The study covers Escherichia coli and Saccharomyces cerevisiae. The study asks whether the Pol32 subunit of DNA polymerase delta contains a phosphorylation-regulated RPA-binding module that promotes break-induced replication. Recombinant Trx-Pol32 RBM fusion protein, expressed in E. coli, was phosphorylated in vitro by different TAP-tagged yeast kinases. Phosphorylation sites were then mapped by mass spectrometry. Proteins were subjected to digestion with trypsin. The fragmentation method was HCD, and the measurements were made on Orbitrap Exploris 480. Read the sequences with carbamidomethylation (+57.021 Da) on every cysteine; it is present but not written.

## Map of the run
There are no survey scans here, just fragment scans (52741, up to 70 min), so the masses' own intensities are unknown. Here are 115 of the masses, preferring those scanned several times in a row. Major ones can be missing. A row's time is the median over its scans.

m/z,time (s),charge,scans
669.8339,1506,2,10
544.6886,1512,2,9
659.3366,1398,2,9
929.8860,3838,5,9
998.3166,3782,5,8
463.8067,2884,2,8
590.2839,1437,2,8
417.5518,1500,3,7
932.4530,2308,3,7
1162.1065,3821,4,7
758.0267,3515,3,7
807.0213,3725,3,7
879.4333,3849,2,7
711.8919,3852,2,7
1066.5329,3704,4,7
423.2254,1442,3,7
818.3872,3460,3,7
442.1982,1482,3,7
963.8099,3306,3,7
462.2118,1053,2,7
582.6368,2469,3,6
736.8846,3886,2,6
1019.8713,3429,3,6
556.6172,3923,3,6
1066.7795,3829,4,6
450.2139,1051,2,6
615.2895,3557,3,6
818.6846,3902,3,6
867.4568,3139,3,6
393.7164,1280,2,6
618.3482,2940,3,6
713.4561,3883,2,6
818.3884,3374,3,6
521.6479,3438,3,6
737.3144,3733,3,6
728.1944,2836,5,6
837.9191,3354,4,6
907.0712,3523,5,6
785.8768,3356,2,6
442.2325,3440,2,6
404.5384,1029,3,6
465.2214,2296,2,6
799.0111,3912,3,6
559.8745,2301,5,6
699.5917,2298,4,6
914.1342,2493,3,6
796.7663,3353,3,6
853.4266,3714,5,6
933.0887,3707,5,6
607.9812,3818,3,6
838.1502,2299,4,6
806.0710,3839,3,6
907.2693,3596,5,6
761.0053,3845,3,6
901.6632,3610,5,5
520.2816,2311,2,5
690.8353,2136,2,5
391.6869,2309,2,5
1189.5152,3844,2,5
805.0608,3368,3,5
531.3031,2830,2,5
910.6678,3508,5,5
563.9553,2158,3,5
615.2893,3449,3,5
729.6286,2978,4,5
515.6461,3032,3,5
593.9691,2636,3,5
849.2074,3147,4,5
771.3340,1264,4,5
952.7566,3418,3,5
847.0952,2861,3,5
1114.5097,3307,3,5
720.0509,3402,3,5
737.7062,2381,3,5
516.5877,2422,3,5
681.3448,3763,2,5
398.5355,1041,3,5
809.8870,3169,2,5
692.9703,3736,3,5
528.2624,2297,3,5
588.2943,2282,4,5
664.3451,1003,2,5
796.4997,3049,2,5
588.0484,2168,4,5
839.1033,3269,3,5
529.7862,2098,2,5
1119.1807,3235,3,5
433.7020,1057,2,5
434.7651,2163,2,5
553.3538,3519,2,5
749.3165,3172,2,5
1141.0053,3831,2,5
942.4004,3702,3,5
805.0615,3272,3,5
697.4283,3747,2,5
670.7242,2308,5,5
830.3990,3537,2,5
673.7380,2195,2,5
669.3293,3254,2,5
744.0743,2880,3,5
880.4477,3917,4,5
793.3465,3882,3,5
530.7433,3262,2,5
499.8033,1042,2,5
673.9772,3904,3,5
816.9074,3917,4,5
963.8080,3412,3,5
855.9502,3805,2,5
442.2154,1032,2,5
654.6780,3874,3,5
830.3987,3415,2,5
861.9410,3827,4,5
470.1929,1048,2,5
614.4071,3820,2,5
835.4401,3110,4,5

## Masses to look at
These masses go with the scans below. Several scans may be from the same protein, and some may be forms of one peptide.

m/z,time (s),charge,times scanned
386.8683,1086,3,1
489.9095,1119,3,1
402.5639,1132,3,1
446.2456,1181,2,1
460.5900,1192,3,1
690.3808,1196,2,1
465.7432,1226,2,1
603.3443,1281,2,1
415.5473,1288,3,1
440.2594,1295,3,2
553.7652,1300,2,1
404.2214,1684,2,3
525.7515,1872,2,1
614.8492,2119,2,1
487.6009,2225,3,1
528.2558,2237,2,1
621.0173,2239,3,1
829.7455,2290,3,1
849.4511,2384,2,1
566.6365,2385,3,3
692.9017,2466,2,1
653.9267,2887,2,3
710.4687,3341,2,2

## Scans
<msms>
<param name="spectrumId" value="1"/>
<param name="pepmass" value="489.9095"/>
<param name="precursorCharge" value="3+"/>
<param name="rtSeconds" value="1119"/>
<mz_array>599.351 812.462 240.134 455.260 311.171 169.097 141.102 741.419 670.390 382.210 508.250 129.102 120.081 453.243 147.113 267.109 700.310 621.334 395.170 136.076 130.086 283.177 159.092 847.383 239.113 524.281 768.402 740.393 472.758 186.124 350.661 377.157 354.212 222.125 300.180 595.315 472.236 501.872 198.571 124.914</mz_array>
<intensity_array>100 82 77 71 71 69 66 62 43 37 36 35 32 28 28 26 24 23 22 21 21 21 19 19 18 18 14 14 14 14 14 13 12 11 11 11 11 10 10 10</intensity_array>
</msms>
Hits: {"HEQIIFHCQAGK": "very strong, 99%"}
Protein: Thiosulfate sulfurtransferase YgaP (ygaP, P55734)
Peak annotations: immonium F at 120.081, y1-H2O at 129.102, y1-NH3 at 130.086, y1 at 147.113, y2-H2O at 186.124, a2 at 239.113, b2 at 267.109, b5++ at 311.171, y6++ at 350.661, b3-H2O at 377.157, b3 at 395.170, b7++ at 453.243, y8-NH3++ at 472.236, b4 at 508.250, b5 at 621.334, y6 at 700.310, b6 at 768.402, y7 at 847.383

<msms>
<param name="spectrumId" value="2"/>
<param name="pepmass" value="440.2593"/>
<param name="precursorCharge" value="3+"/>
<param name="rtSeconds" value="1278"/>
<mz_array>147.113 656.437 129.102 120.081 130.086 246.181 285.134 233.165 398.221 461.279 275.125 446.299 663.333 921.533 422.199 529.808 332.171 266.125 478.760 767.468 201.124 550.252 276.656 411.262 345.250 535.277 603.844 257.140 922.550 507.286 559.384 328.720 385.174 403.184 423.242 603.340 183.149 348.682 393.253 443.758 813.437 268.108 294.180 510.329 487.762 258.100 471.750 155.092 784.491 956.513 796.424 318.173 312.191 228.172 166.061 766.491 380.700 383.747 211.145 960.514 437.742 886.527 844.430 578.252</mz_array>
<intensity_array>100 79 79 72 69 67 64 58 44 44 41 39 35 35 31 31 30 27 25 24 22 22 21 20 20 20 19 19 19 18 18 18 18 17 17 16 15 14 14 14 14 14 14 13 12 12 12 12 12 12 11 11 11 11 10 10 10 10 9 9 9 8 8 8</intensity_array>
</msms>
Hits: {"IFHHQPLTVVK": "very strong, 99%"}
Protein: Fe(3+) dicitrate-binding periplasmic protein FecB (fecB, P15028)
Peak annotations: immonium F at 120.081, y1-H2O at 129.102, y1-NH3 at 130.086, y1 at 147.113, int. PL-CO at 183.149, int. TV at 201.124, int. PL at 211.145, y2-H2O at 228.172, a2 at 233.165, y2 at 246.181, int. FH-CO at 257.140, int. HQ at 266.125, int. HH at 275.125, int. FH at 285.134, int. PLT-H2O at 294.180, int. PLT at 312.191, y6++ at 328.720, b5++ at 332.171, y3 at 345.250, b6++ at 380.700, y7-H2O++ at 383.747, b3 at 398.221, int. HHQ at 403.184, int. PLTV at 411.262, y4 at 446.299, y8++ at 461.279, b8-H2O++ at 478.760, b8++ at 487.762, a4 at 507.286, int. PLTVV at 510.329, y9++ at 529.808, b4 at 535.277, int. FHHQ at 550.252, y5 at 559.384, y10++ at 603.340, y10++ isotope at 603.844, y6 at 656.437, b5 at 663.333, y7-H2O at 766.491, y7-NH3 at 767.468, y7 at 784.491, b8-H2O at 956.513

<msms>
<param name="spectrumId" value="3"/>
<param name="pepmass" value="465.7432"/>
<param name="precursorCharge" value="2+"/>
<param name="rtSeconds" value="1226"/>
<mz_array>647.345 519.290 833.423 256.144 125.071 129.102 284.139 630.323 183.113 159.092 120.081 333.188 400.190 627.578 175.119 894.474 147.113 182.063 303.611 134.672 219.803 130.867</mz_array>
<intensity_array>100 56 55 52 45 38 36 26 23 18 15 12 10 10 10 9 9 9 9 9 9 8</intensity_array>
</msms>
Hits: {"PWQSVGTR": "very strong, 99%"}
Protein: Fe(3+) dicitrate-binding periplasmic protein FecB (fecB, P15028)
Peak annotations: immonium W at 159.092, y1 at 175.119, a2 at 256.144, b2 at 284.139, y3 at 333.188, y5 at 519.290, y6-NH3 at 630.323, y6 at 647.345, y7 at 833.423

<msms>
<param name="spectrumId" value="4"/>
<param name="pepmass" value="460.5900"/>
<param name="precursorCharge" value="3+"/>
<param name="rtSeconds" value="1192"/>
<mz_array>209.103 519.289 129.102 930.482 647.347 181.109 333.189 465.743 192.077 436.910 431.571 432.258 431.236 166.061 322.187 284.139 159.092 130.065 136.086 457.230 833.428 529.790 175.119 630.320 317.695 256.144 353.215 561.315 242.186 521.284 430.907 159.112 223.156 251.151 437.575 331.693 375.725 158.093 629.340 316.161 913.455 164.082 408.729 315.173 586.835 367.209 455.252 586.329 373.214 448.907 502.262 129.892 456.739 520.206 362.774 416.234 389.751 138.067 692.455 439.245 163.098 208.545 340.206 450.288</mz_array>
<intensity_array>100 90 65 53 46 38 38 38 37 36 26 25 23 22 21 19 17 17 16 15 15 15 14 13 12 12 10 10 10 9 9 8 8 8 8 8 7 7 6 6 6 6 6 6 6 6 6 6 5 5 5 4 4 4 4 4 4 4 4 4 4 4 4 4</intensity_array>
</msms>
Against scan 3, this peptide measures about 449.28 Da heavier. The peaks in common include that scan's y1, y3, y5, y6 and y7.
Hits: {"AHLKPWQSVGTR": "very strong, 99%"}
Protein: Fe(3+) dicitrate-binding periplasmic protein FecB (fecB, P15028)
Peak annotations: y1-NH3 at 158.093, immonium W at 159.092, y1 at 175.119, a2 at 181.109, b2 at 209.103, int. HL-CO at 223.156, int. LK at 242.186, int. HL at 251.151, int. PW-CO at 256.144, int. PW at 284.139, y3-H2O at 315.173, y3-NH3 at 316.161, b3 at 322.187, y3 at 333.189, b6++ at 367.209, b7++ at 431.236, y4 at 432.258, y11+++ at 436.910, b4 at 450.288, y8-H2O++ at 456.739, y8-NH3++ at 457.230, y8++ at 465.743, y5-NH3 at 502.262, y5 at 519.289, y9-NH3++ at 521.284, y9++ at 529.790, y10++ at 586.329, y10++ isotope at 586.835, y6-H2O at 629.340, y6-NH3 at 630.320, y6 at 647.347, y7 at 833.428, y8-NH3 at 913.455, y8 at 930.482

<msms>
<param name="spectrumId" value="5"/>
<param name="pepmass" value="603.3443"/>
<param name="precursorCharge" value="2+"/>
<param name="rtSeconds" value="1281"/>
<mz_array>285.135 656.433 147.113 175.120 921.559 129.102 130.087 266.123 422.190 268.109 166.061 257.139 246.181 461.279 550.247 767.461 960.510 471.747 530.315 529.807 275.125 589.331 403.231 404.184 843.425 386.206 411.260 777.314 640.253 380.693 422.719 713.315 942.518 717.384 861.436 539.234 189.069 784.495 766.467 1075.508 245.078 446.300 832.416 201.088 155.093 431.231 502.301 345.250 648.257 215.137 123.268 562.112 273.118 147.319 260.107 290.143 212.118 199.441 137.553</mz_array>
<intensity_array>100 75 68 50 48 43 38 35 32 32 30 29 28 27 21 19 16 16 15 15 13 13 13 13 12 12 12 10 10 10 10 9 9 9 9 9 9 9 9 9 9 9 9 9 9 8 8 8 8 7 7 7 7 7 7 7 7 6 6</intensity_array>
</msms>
Against scan 2, the neutral mass is about 113.08 Da lighter. Shared peaks include scan 2's y1, y2, y3, y4, y6, y7, y8++ and y9++. Shifted by that mass: that scan's b3 to 285.135 (b2 here), b4 to 422.190 (b3 here), b5 to 550.247 (b4 here).
Hits: {"FHHQPLTVVK": "very strong, 99%"}
Protein: Fe(3+) dicitrate-binding periplasmic protein FecB (fecB, P15028)
Peak annotations: y1-H2O at 129.102, y1-NH3 at 130.087, y1 at 147.113, int. LT at 215.137, y2 at 246.181, a2 at 257.139, int. HQ at 266.123, int. HH at 275.125, b2 at 285.135, y3 at 345.250, b6++ at 380.693, b3-H2O at 404.184, int. PLTV at 411.260, b3 at 422.190, y4 at 446.300, y8++ at 461.279, b8-H2O++ at 471.747, y9++ at 529.807, b4 at 550.247, y6 at 656.433, y7-NH3 at 767.461, y7 at 784.495, b7-H2O at 843.425, b7 at 861.436, y8 at 921.559, b8 at 960.510

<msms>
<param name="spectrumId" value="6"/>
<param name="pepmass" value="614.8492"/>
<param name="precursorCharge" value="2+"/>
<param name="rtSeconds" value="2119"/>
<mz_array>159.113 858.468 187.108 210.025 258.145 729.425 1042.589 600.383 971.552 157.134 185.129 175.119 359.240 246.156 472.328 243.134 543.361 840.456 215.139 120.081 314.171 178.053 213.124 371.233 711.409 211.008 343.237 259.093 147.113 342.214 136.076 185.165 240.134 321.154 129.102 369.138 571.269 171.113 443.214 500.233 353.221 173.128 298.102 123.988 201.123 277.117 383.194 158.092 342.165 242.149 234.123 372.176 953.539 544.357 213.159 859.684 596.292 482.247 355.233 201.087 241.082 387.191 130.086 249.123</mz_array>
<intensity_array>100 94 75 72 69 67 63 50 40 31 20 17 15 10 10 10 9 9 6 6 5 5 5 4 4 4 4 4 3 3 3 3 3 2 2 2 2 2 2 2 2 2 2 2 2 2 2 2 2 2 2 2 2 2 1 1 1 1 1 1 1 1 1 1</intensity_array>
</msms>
Hits: {"SVALEEGAILAR": "very strong, 99%"}
Protein: Protein translocase subunit SecD (secD, P0AG91)
Peak annotations: int. AL-CO at 157.134, y1-NH3 at 158.092, a2 at 159.113, int. VA at 171.113, y1 at 175.119, int. AL at 185.129, b2 at 187.108, int. LE-CO at 215.139, b3-H2O at 240.134, int. EE-H2O at 241.082, int. GAI at 242.149, int. LE at 243.134, y2 at 246.156, b3 at 258.145, int. EE at 259.093, int. ALE at 314.171, y3-NH3 at 342.214, b4-H2O at 353.221, int. GAIL at 355.233, y3 at 359.240, b4 at 371.233, int. LEE at 372.176, int. ALEE at 443.214, y4 at 472.328, y5 at 543.361, y6 at 600.383, y7-H2O at 711.409, y7 at 729.425, y8-H2O at 840.456, y8 at 858.468, y9-H2O at 953.539, y9 at 971.552, y10 at 1042.589

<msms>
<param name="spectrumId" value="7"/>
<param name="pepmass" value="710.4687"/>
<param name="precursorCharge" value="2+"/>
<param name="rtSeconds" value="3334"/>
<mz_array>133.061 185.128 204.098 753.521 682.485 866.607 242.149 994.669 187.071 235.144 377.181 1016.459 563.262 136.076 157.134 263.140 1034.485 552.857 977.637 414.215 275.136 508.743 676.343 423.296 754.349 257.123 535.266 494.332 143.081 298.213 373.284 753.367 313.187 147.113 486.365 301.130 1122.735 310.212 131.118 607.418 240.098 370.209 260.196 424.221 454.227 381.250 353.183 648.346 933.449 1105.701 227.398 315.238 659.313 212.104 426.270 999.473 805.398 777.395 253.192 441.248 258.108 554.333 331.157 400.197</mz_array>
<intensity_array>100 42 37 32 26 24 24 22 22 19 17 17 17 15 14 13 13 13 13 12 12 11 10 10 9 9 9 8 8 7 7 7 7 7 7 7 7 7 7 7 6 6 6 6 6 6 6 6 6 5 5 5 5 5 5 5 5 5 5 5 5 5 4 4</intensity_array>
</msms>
Hits: {"IALQQIAPVLLLK": "very strong, 99%"}
Protein: Fe(3+) dicitrate-binding periplasmic protein FecB (fecB, P15028)
Peak annotations: y1 at 147.113, a2 at 157.134, b2 at 185.128, y2 at 260.196, b3 at 298.213, int. PVL at 310.212, int. ALQ at 313.187, int. LQQ at 370.209, y3 at 373.284, int. IAPV at 381.250, int. PVLL at 423.296, b4 at 426.270, int. ALQQ at 441.248, y4 at 486.365, b5 at 554.333, y6 at 682.485, y7 at 753.521, y8 at 866.607, y9-NH3 at 977.637, y9 at 994.669, y10-NH3 at 1105.701, y10 at 1122.735

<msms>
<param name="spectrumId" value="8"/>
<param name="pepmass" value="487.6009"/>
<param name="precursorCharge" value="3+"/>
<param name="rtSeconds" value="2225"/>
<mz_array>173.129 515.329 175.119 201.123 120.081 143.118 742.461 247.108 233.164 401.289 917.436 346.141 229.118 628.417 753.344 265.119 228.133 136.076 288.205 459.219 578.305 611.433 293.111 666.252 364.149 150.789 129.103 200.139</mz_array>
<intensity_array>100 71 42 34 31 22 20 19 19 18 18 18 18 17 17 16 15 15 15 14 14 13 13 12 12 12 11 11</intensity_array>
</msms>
Hits: {"EYAVQQNINILR": "very strong, 99%"}
Protein: Protein translocase subunit SecD (secD, P0AG91)
Peak annotations: immonium Y at 136.076, y1 at 175.119, int. VQ-CO at 200.139, int. VQ at 228.133, a2 at 265.119, y2 at 288.205, b2 at 293.111, b3-H2O at 346.141, b3 at 364.149, y3 at 401.289, y4 at 515.329, y5 at 628.417, y6 at 742.461

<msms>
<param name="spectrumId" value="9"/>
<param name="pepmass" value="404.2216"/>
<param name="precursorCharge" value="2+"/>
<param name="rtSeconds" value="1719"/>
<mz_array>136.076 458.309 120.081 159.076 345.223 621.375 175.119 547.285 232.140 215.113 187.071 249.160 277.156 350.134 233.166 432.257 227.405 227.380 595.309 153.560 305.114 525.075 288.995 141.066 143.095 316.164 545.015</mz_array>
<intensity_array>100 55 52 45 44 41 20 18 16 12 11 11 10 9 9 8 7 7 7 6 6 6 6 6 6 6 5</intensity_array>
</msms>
Hits: {"DAYLIGR": "very strong, 99%"}
Protein: Asparagine synthetase B [glutamine-hydrolyzing] (asnB, P22106)
Peak annotations: immonium Y at 136.076, a2 at 159.076, y1 at 175.119, b2 at 187.071, y2-NH3 at 215.113, y2 at 232.140, int. YL-CO at 249.160, int. YL at 277.156, y3 at 345.223, b3 at 350.134, y4 at 458.309, y5 at 621.375

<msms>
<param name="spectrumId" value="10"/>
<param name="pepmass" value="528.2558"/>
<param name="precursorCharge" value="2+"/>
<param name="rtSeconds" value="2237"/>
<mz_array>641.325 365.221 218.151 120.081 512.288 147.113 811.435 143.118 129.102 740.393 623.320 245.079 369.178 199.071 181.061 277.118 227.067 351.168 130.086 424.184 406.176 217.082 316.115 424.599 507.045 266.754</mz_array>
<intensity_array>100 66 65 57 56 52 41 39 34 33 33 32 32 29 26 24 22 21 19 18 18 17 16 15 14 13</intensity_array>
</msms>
Hits: {"EDAVEFFAK": "very strong, 99%"}
Protein: Probable acyltransferase FabY (fabY, P0ADQ4)
Peak annotations: immonium F at 120.081, y1-H2O at 129.102, y1-NH3 at 130.086, y1 at 147.113, a2 at 217.082, y2 at 218.151, b2-H2O at 227.067, b2 at 245.079, int. EF at 277.118, b3 at 316.115, y3 at 365.221, int. EFF-H2O at 406.176, int. EFF at 424.184, y4 at 512.288, y5-H2O at 623.320, y5 at 641.325, y6 at 740.393, y7 at 811.435

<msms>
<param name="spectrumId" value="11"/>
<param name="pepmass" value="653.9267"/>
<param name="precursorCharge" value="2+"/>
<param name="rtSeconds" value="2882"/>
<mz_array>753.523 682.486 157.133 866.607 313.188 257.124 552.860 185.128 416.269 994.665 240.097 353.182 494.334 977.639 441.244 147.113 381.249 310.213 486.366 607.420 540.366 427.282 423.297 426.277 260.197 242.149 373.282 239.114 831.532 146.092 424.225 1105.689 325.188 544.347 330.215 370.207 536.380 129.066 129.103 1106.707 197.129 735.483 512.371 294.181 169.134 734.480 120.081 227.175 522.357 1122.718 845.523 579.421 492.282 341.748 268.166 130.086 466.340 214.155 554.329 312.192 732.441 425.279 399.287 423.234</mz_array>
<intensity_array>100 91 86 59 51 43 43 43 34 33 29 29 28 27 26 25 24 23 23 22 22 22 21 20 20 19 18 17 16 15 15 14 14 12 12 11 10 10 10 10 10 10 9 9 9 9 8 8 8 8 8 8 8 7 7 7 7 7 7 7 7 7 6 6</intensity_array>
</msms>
Against scan 7, the neutral mass is about 113.08 Da lighter. The peaks in common include scan 7's y2, y3, y4, y6, y7, y8, y9 and y10. Moved by the same mass: scan 7's b3 to 185.128 (b2 here), b4 to 313.188 (b3 here), b5 to 441.244 (b4 here).
Hits: {"ALQQIAPVLLLK": "very strong, 99%"}
Protein: Fe(3+) dicitrate-binding periplasmic protein FecB (fecB, P15028)
Peak annotations: y1-H2O at 129.103, y1-NH3 at 130.086, y1 at 147.113, a2 at 157.133, int. PV-CO at 169.134, b2 at 185.128, int. PV at 197.129, int. LQ-CO at 214.155, int. LL at 227.175, int. LQ at 242.149, int. QQ at 257.124, y2 at 260.197, int. APV at 268.166, int. PVL at 310.213, b3 at 313.188, y6++ at 341.748, int. LQQ at 370.207, y3 at 373.282, int. IAPV at 381.249, b4-H2O at 423.234, int. PVLL at 423.297, b4 at 441.244, y4 at 486.366, int. PVLLL at 536.380, b5 at 554.329, y6 at 682.486, y7 at 753.523, y8 at 866.607, y9-NH3 at 977.639, y9 at 994.665, y10-NH3 at 1105.689, y10 at 1122.718

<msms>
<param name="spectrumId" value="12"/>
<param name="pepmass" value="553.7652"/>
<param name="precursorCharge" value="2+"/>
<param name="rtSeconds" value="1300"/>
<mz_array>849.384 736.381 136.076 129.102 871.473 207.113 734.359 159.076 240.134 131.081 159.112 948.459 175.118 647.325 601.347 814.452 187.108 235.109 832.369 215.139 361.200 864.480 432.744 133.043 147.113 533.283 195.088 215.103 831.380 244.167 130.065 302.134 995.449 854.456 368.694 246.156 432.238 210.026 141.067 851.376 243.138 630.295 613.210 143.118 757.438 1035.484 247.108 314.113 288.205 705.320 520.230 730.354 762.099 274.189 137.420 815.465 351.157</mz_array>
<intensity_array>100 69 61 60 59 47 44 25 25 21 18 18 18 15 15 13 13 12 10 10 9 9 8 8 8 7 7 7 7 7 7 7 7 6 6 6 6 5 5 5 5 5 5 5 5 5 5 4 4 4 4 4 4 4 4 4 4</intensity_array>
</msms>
Hits: {"ASVDSNTWAR": "very strong, 99%"}
Protein: Fe(3+) dicitrate-binding periplasmic protein FecB (fecB, P15028)
Peak annotations: a2 at 131.081, b2-H2O at 141.067, b2 at 159.076, y1 at 175.118, b3-H2O at 240.134, y2 at 246.156, int. SVD at 302.134, y3 at 432.238, y4 at 533.283, y5-NH3 at 630.295, y5 at 647.325, y6 at 734.359, y7-H2O at 831.380, y7-NH3 at 832.369, y7 at 849.384, y8 at 948.459, y9 at 1035.484

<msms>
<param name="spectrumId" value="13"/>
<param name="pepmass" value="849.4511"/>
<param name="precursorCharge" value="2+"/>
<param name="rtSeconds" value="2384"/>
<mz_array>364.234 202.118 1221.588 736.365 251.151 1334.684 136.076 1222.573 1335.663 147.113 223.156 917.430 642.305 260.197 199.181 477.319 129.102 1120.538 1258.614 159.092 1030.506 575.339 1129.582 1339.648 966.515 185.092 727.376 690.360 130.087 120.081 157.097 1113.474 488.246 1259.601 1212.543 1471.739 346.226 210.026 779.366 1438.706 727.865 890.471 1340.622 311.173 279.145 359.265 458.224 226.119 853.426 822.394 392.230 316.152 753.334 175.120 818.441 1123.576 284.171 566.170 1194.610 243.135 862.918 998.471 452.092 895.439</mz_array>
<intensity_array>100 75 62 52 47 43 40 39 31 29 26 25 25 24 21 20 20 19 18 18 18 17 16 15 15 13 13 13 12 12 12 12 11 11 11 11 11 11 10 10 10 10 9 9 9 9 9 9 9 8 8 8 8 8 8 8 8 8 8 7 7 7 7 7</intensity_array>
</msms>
Hits: {"IIHLTDDSLDTDVLK": "moderate, 75%"}
Peak annotations: y1-H2O at 129.102, y1-NH3 at 130.087, y1 at 147.113, a2 at 199.181, int. IH-CO at 223.156, int. IH at 251.151, y2 at 260.197, int. DSL at 316.152, b3-H2O at 346.226, y3 at 359.265, b3 at 364.234, b4 at 477.319, y5 at 575.339, y6 at 690.360, y13-H2O++ at 727.376, y13-NH3++ at 727.865, y13++ at 736.365, y8 at 890.471, b8 at 895.439, y10 at 1120.538, b10 at 1123.576, y11 at 1221.588, y12 at 1334.684, b12 at 1339.648, b13 at 1438.706, y13 at 1471.739

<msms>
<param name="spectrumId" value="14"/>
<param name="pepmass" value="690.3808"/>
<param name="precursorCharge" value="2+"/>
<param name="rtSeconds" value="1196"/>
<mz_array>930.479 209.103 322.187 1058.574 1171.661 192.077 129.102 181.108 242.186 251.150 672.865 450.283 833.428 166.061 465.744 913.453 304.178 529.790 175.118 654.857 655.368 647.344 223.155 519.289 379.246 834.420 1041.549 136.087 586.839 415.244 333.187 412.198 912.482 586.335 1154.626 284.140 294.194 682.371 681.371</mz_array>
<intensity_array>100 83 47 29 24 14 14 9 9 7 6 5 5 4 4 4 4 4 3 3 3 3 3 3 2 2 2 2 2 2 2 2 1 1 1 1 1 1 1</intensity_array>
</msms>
The same neutral mass as scan 4, in a different charge state and at about the same time. Shared peaks include scan 4's y3, y5, y6, y7, y8, y8++, y9++ and y10++.
Hits: {"AHLKPWQSVGTR": "very strong, 99%"}
Protein: Fe(3+) dicitrate-binding periplasmic protein FecB (fecB, P15028)
Peak annotations: y1 at 175.118, a2 at 181.108, b2 at 209.103, int. HL-CO at 223.155, int. LK at 242.186, int. HL at 251.150, int. PW at 284.140, a3 at 294.194, b3-H2O at 304.178, b3 at 322.187, y3 at 333.187, int. HLK at 379.246, int. PWQ at 412.198, b4 at 450.283, y8++ at 465.744, y5 at 519.289, y9++ at 529.790, y10++ at 586.335, y10++ isotope at 586.839, y6 at 647.344, y11++ at 654.857, prec-H2O++ at 681.371, y7 at 833.428, y8-NH3 at 913.453, y8 at 930.479, y9-NH3 at 1041.549, y9 at 1058.574, y10-NH3 at 1154.626, y10 at 1171.661

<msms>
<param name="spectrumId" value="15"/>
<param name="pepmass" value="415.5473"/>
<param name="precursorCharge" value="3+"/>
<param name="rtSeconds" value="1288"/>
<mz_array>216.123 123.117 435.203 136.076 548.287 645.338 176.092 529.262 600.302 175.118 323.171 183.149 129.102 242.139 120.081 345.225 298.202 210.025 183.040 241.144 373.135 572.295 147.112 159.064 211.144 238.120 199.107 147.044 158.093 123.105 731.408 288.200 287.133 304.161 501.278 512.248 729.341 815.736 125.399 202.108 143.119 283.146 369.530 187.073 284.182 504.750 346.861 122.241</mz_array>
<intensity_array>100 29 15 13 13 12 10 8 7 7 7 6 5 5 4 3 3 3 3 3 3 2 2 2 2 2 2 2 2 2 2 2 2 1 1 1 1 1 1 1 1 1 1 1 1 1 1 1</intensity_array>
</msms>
Hits: {"KVADDAPLMER": "very strong, 99%"}
Protein: Fe/S biogenesis protein NfuA (nfuA, P63022)
Peak annotations: y1-NH3 at 158.093, y1 at 175.118, b4-NH3++ at 199.107, b2-NH3 at 211.144, y2-NH3 at 287.133, y2 at 304.161, y5++ at 323.171, int. ADDA at 373.135, y3 at 435.203, b5 at 529.262, y4 at 548.287, b6 at 600.302, y5 at 645.338

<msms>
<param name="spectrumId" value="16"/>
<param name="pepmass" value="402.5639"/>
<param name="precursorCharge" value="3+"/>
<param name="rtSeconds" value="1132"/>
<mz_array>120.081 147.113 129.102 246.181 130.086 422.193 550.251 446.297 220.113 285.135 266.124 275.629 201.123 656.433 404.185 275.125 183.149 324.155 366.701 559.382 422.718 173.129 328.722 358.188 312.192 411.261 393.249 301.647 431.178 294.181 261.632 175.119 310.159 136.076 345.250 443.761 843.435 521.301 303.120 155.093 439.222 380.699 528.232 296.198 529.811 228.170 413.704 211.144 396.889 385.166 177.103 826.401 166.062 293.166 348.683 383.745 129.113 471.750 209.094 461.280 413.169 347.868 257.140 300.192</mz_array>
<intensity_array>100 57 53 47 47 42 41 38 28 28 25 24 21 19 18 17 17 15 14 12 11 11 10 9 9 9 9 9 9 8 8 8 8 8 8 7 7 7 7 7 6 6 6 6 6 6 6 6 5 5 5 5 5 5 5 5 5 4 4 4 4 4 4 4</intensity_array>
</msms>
The same neutral mass as scan 5, in a different charge state, but 2 min earlier. Shared peaks include that scan's b6++, y1, y2, y3, y4, y6, y8++ and y9++.
Hits: {"FHHQPLTVVK": "very strong, 99%"}
Protein: Fe(3+) dicitrate-binding periplasmic protein FecB (fecB, P15028)
Peak annotations: immonium F at 120.081, y1-H2O at 129.102, y1-NH3 at 130.086, y1 at 147.113, y3++ at 173.129, int. PL-CO at 183.149, int. TV at 201.123, int. PL at 211.144, y2-H2O at 228.170, y2 at 246.181, a2 at 257.140, int. HQ at 266.124, int. HH at 275.125, b4++ at 275.629, b2 at 285.135, int. PLT-H2O at 294.181, int. TVV at 300.192, int. PLT at 312.192, b5++ at 324.155, y6++ at 328.722, y3 at 345.250, b6++ at 380.699, y7-H2O++ at 383.745, prec-NH3+++ at 396.889, b3-H2O at 404.185, int. PLTV at 411.261, b3 at 422.193, y4 at 446.297, y8++ at 461.280, b8-H2O++ at 471.750, y9-NH3++ at 521.301, y9++ at 529.811, b4 at 550.251, y5 at 559.382, y6 at 656.433, b7-H2O at 843.435

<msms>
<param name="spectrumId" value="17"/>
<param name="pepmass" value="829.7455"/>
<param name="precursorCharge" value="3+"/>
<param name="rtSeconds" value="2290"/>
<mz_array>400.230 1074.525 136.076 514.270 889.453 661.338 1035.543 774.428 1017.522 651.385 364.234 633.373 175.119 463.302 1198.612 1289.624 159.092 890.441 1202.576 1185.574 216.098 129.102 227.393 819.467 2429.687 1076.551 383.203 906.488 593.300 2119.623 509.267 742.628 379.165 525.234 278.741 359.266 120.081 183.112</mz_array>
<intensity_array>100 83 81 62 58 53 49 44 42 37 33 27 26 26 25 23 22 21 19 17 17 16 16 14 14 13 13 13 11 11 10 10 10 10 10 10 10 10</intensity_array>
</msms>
Hits: {"LLHVSTPASEYSQGQDLFNPQR": "very strong, 99%"}
Protein: Inner membrane protein YejM (yejM, P0AD29)
Peak annotations: immonium F at 120.081, immonium Y at 136.076, y1 at 175.119, int. SQ at 216.098, b3 at 364.234, y3-NH3 at 383.203, y3 at 400.230, b4 at 463.302, y8++ at 509.267, y4 at 514.270, b6-H2O at 633.373, b6 at 651.385, y5 at 661.338, y6 at 774.428, b8 at 819.467, y7 at 889.453, b9 at 906.488, y8 at 1017.522, b10 at 1035.543, y9 at 1074.525, y10-NH3 at 1185.574, b11 at 1198.612, y10 at 1202.576, y11 at 1289.624

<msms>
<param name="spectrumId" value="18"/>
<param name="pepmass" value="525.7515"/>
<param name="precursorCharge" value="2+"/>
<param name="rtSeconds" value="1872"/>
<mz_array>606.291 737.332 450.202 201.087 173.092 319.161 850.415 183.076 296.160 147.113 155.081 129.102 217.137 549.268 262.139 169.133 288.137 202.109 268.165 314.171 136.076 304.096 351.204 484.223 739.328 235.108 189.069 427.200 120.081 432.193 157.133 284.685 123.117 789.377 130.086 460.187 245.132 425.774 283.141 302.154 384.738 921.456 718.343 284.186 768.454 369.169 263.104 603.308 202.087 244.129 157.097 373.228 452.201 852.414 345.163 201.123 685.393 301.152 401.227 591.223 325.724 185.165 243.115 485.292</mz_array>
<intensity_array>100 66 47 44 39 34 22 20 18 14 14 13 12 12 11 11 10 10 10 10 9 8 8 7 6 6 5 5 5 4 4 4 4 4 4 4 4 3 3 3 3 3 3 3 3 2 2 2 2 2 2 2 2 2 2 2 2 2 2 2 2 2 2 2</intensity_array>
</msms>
Hits: {"EALMGVMGDK": "very strong, 99%"}
Protein: Protein translocase subunit SecD (secD, P0AG91)
Peak annotations: y1-H2O at 129.102, y1-NH3 at 130.086, y1 at 147.113, int. GV at 157.097, a2 at 173.092, b2-H2O at 183.076, int. MG at 189.069, b2 at 201.087, int. LM-CO at 217.137, y2-H2O at 244.129, int. LM at 245.132, y2 at 262.139, int. MGV at 288.137, b3-H2O at 296.160, y3-H2O at 301.152, int. LMG at 302.154, int. MGD at 304.096, b3 at 314.171, y3 at 319.161, y7++ at 369.169, b4-H2O at 427.200, y4-H2O at 432.193, y4 at 450.202, b5-H2O at 484.223, y5 at 549.268, y6 at 606.291, y7 at 737.332, y8 at 850.415, y9 at 921.456

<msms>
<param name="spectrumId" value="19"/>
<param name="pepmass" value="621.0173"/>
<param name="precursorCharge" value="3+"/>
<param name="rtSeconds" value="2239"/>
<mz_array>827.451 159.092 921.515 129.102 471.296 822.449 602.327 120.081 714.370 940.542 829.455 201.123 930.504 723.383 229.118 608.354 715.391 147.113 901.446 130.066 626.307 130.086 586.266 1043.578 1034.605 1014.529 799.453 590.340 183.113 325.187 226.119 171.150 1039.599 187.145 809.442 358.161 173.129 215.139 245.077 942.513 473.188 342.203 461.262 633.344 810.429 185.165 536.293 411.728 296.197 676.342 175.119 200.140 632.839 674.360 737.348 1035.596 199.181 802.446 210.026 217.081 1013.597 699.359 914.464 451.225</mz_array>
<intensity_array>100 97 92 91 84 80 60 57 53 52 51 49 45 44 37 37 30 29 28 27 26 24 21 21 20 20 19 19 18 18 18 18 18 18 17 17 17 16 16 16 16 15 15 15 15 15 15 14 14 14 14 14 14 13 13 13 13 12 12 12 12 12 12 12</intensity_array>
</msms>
Hits: {"KLDELDLIVVDHPQVK": "very strong, 99%"}
Protein: Putative glucose-6-phosphate 1-epimerase (yeaD, P39173)
Peak annotations: y1-H2O at 129.102, y1-NH3 at 130.086, y1 at 147.113, int. PQV at 325.187, int. LDL at 342.203, int. LDE at 358.161, y7++ at 411.728, y8++ at 461.262, y4 at 471.296, int. DELD at 473.188, y5 at 608.354, b6 at 714.370, y6 at 723.383, a7 at 799.453, b7-H2O at 809.442, y14++ at 810.429, y7 at 822.449, b7 at 827.451, y8 at 921.515, b8 at 940.542, y9 at 1034.605, b9 at 1039.599

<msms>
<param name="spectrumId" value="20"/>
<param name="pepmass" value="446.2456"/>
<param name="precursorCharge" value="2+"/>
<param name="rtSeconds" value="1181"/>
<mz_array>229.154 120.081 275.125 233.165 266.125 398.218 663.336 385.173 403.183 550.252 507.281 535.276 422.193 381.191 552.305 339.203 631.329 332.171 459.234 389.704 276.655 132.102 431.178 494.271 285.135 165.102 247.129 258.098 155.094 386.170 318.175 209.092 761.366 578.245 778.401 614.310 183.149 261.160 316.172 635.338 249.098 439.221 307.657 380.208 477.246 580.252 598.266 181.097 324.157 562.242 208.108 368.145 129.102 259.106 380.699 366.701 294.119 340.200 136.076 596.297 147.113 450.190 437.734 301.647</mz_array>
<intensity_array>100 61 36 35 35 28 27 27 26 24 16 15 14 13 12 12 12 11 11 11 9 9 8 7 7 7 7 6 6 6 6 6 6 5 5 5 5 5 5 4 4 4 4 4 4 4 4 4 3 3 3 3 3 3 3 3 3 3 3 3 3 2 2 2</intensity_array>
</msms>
Relative to scan 2, this peptide measures about 427.28 Da lighter. Recurring here: that scan's b3, b4, b5, b5++ and b6++. Moved by the same mass, divided by the ion's charge: scan 2's y5 to 132.102 (y1 here), y6 to 229.154 (y2 here), y9++ to 316.172 (y5++ here), y10++ to 389.704 (y6++ here).
Hits: {"IFHHQPL": "very strong, 98%"}
Protein: Fe(3+) dicitrate-binding periplasmic protein FecB (fecB, P15028)
Peak annotations: immonium F at 120.081, y1 at 132.102, y2 at 229.154, a2 at 233.165, int. HH-CO at 247.129, b2 at 261.160, int. HQ at 266.125, int. HH at 275.125, int. FH at 285.135, y5-NH3++ at 307.657, y5++ at 316.172, b5++ at 332.171, y3-H2O at 339.203, b3-H2O at 380.208, b6++ at 380.699, y6-NH3++ at 381.191, y6++ at 389.704, b3 at 398.218, int. HHQ at 403.183, int. FHH at 422.193, prec-NH3++ at 437.734, y4-NH3 at 477.246, y4 at 494.271, a4 at 507.281, b4 at 535.276, int. FHHQ at 550.252, y5-NH3 at 614.310, y5 at 631.329, a5 at 635.338, b5 at 663.336, y6-NH3 at 761.366, y6 at 778.401

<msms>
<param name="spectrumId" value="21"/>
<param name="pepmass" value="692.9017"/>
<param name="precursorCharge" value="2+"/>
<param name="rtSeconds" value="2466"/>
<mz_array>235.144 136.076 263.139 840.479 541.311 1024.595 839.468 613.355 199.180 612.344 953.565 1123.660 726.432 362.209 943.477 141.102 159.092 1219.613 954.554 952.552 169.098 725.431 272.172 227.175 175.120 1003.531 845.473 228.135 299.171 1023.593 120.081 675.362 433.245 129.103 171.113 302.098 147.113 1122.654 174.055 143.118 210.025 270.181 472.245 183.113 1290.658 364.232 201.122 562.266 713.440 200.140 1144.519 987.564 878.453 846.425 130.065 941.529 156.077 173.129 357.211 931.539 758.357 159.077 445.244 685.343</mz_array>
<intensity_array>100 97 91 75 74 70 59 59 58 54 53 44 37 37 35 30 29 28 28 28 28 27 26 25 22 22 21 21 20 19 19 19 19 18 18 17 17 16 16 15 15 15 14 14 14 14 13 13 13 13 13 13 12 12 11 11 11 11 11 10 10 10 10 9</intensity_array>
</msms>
Hits: {"YVVALNLAPATPR": "very strong, 99%"}
Protein: Protein translocase subunit SecD (secD, P0AG91)
Peak annotations: immonium Y at 136.076, y1 at 175.120, a2 at 235.144, b2 at 263.139, int. VVA at 270.181, y2 at 272.172, int. ALN at 299.171, b3 at 362.209, b4 at 433.245, y5 at 541.311, y6 at 612.344, y7 at 725.431, y8 at 839.468, b9 at 941.529, y9 at 952.552, y10 at 1023.593, y11 at 1122.654

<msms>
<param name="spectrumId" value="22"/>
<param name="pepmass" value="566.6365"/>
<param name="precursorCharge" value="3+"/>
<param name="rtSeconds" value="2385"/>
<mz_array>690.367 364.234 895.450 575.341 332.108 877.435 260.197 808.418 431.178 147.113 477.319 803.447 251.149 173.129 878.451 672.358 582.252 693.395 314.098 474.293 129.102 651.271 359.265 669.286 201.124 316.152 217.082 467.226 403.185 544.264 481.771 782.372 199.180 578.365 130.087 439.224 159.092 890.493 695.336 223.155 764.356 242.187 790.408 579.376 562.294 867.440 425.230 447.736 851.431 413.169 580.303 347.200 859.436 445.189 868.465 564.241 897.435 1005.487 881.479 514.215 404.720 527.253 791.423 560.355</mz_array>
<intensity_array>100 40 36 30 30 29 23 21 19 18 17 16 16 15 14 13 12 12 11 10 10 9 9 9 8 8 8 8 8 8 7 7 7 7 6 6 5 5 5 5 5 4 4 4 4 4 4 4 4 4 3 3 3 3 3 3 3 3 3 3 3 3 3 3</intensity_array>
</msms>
Hits: {"IIHLTDDSLDTDVLK": "moderate, 75%"}
Peak annotations: y1-H2O at 129.102, y1-NH3 at 130.087, y1 at 147.113, int. SL-CO at 173.129, a2 at 199.180, int. SL at 201.124, int. TD at 217.082, int. IH-CO at 223.155, y2-H2O at 242.187, int. IH at 251.149, y2 at 260.197, int. TDD-H2O at 314.098, int. DSL at 316.152, int. TDD at 332.108, b6++ at 347.200, y3 at 359.265, b3 at 364.234, int. DDSL at 431.178, b8-H2O++ at 439.224, int. HLTD at 467.226, y4 at 474.293, b4 at 477.319, b5-H2O at 560.355, y5 at 575.341, b5 at 578.365, y6-H2O at 672.358, y6 at 690.367, b6 at 693.395, b7-H2O at 790.408, y7 at 803.447, b7 at 808.418, b8-H2O at 877.435, y8 at 890.493, b8 at 895.450

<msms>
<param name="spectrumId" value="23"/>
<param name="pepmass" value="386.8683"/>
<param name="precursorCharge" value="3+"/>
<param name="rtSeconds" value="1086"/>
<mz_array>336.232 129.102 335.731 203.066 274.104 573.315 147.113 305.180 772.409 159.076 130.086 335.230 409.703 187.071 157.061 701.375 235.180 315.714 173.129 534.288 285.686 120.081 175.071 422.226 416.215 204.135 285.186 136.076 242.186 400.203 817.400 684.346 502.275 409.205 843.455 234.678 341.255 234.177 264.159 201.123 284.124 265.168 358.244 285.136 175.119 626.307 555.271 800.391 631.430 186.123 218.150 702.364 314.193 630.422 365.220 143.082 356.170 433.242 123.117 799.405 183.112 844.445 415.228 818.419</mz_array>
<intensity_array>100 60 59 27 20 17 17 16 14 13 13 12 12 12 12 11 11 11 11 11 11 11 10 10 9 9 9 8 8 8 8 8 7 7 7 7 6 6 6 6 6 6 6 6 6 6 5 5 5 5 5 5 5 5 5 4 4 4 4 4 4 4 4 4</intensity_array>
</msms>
Hits: {"ISDAAQAHFAK": "very strong, 99%"}
Protein: Fe/S biogenesis protein NfuA (nfuA, P63022)
Peak annotations: immonium F at 120.081, y1-H2O at 129.102, y1-NH3 at 130.086, y1 at 147.113, a2 at 173.129, y3++ at 183.112, b2 at 201.123, y2 at 218.150, y3 at 365.220, y8++ at 422.226, y4 at 502.275, y5 at 573.315, y6-NH3 at 684.346, y6 at 701.375, y7 at 772.409, y8 at 843.455

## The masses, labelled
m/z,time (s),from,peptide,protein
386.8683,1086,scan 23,ISDAAQAHFAK,nfuA
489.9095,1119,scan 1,HEQIIFHCQAGK,ygaP
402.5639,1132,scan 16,FHHQPLTVVK,fecB
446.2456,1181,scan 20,IFHHQPL,fecB
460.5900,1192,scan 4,AHLKPWQSVGTR,fecB
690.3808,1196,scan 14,AHLKPWQSVGTR,fecB
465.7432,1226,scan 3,PWQSVGTR,fecB
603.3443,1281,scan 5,FHHQPLTVVK,fecB
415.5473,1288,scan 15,KVADDAPLMER,nfuA
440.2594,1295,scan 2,IFHHQPLTVVK,fecB
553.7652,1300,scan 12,ASVDSNTWAR,fecB
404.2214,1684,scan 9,DAYLIGR,asnB
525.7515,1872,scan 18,EALMGVMGDK,secD
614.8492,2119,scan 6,SVALEEGAILAR,secD
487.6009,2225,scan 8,EYAVQQNINILR,secD
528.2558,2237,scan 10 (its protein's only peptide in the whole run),EDAVEFFAK,fabY (rests on one peptide)
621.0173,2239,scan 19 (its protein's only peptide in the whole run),KLDELDLIVVDHPQVK,yeaD (rests on one peptide)
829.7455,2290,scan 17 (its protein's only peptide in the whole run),LLHVSTPASEYSQGQDLFNPQR,yejM (rests on one peptide)
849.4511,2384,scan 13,IIHLTDDSLDTDVLK (uncertain),-
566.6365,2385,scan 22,IIHLTDDSLDTDVLK (uncertain),-
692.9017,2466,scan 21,YVVALNLAPATPR,secD
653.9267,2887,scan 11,ALQQIAPVLLLK,fecB
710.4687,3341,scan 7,IALQQIAPVLLLK,fecB

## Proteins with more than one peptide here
- Scans 2, 3, 4, 5, 7, 11, 12, 14, 16 and 20: 8 peptides of Fe(3+) dicitrate-binding periplasmic protein FecB (fecB, P15028). These scans cover residues 76-87, 115-127, 264-273 and 290-300 of its 300 residues.
- Scans 6, 8, 18 and 21: 4 peptides of Protein translocase subunit SecD (secD, P0AG91). These scans cover residues 66-77, 89-111 and 224-235 of its 615 residues.
- Scans 15 and 23: 2 peptides of Fe/S biogenesis protein NfuA (nfuA, P63022). These scans cover residues 4-14 and 100-110 of its 191 residues.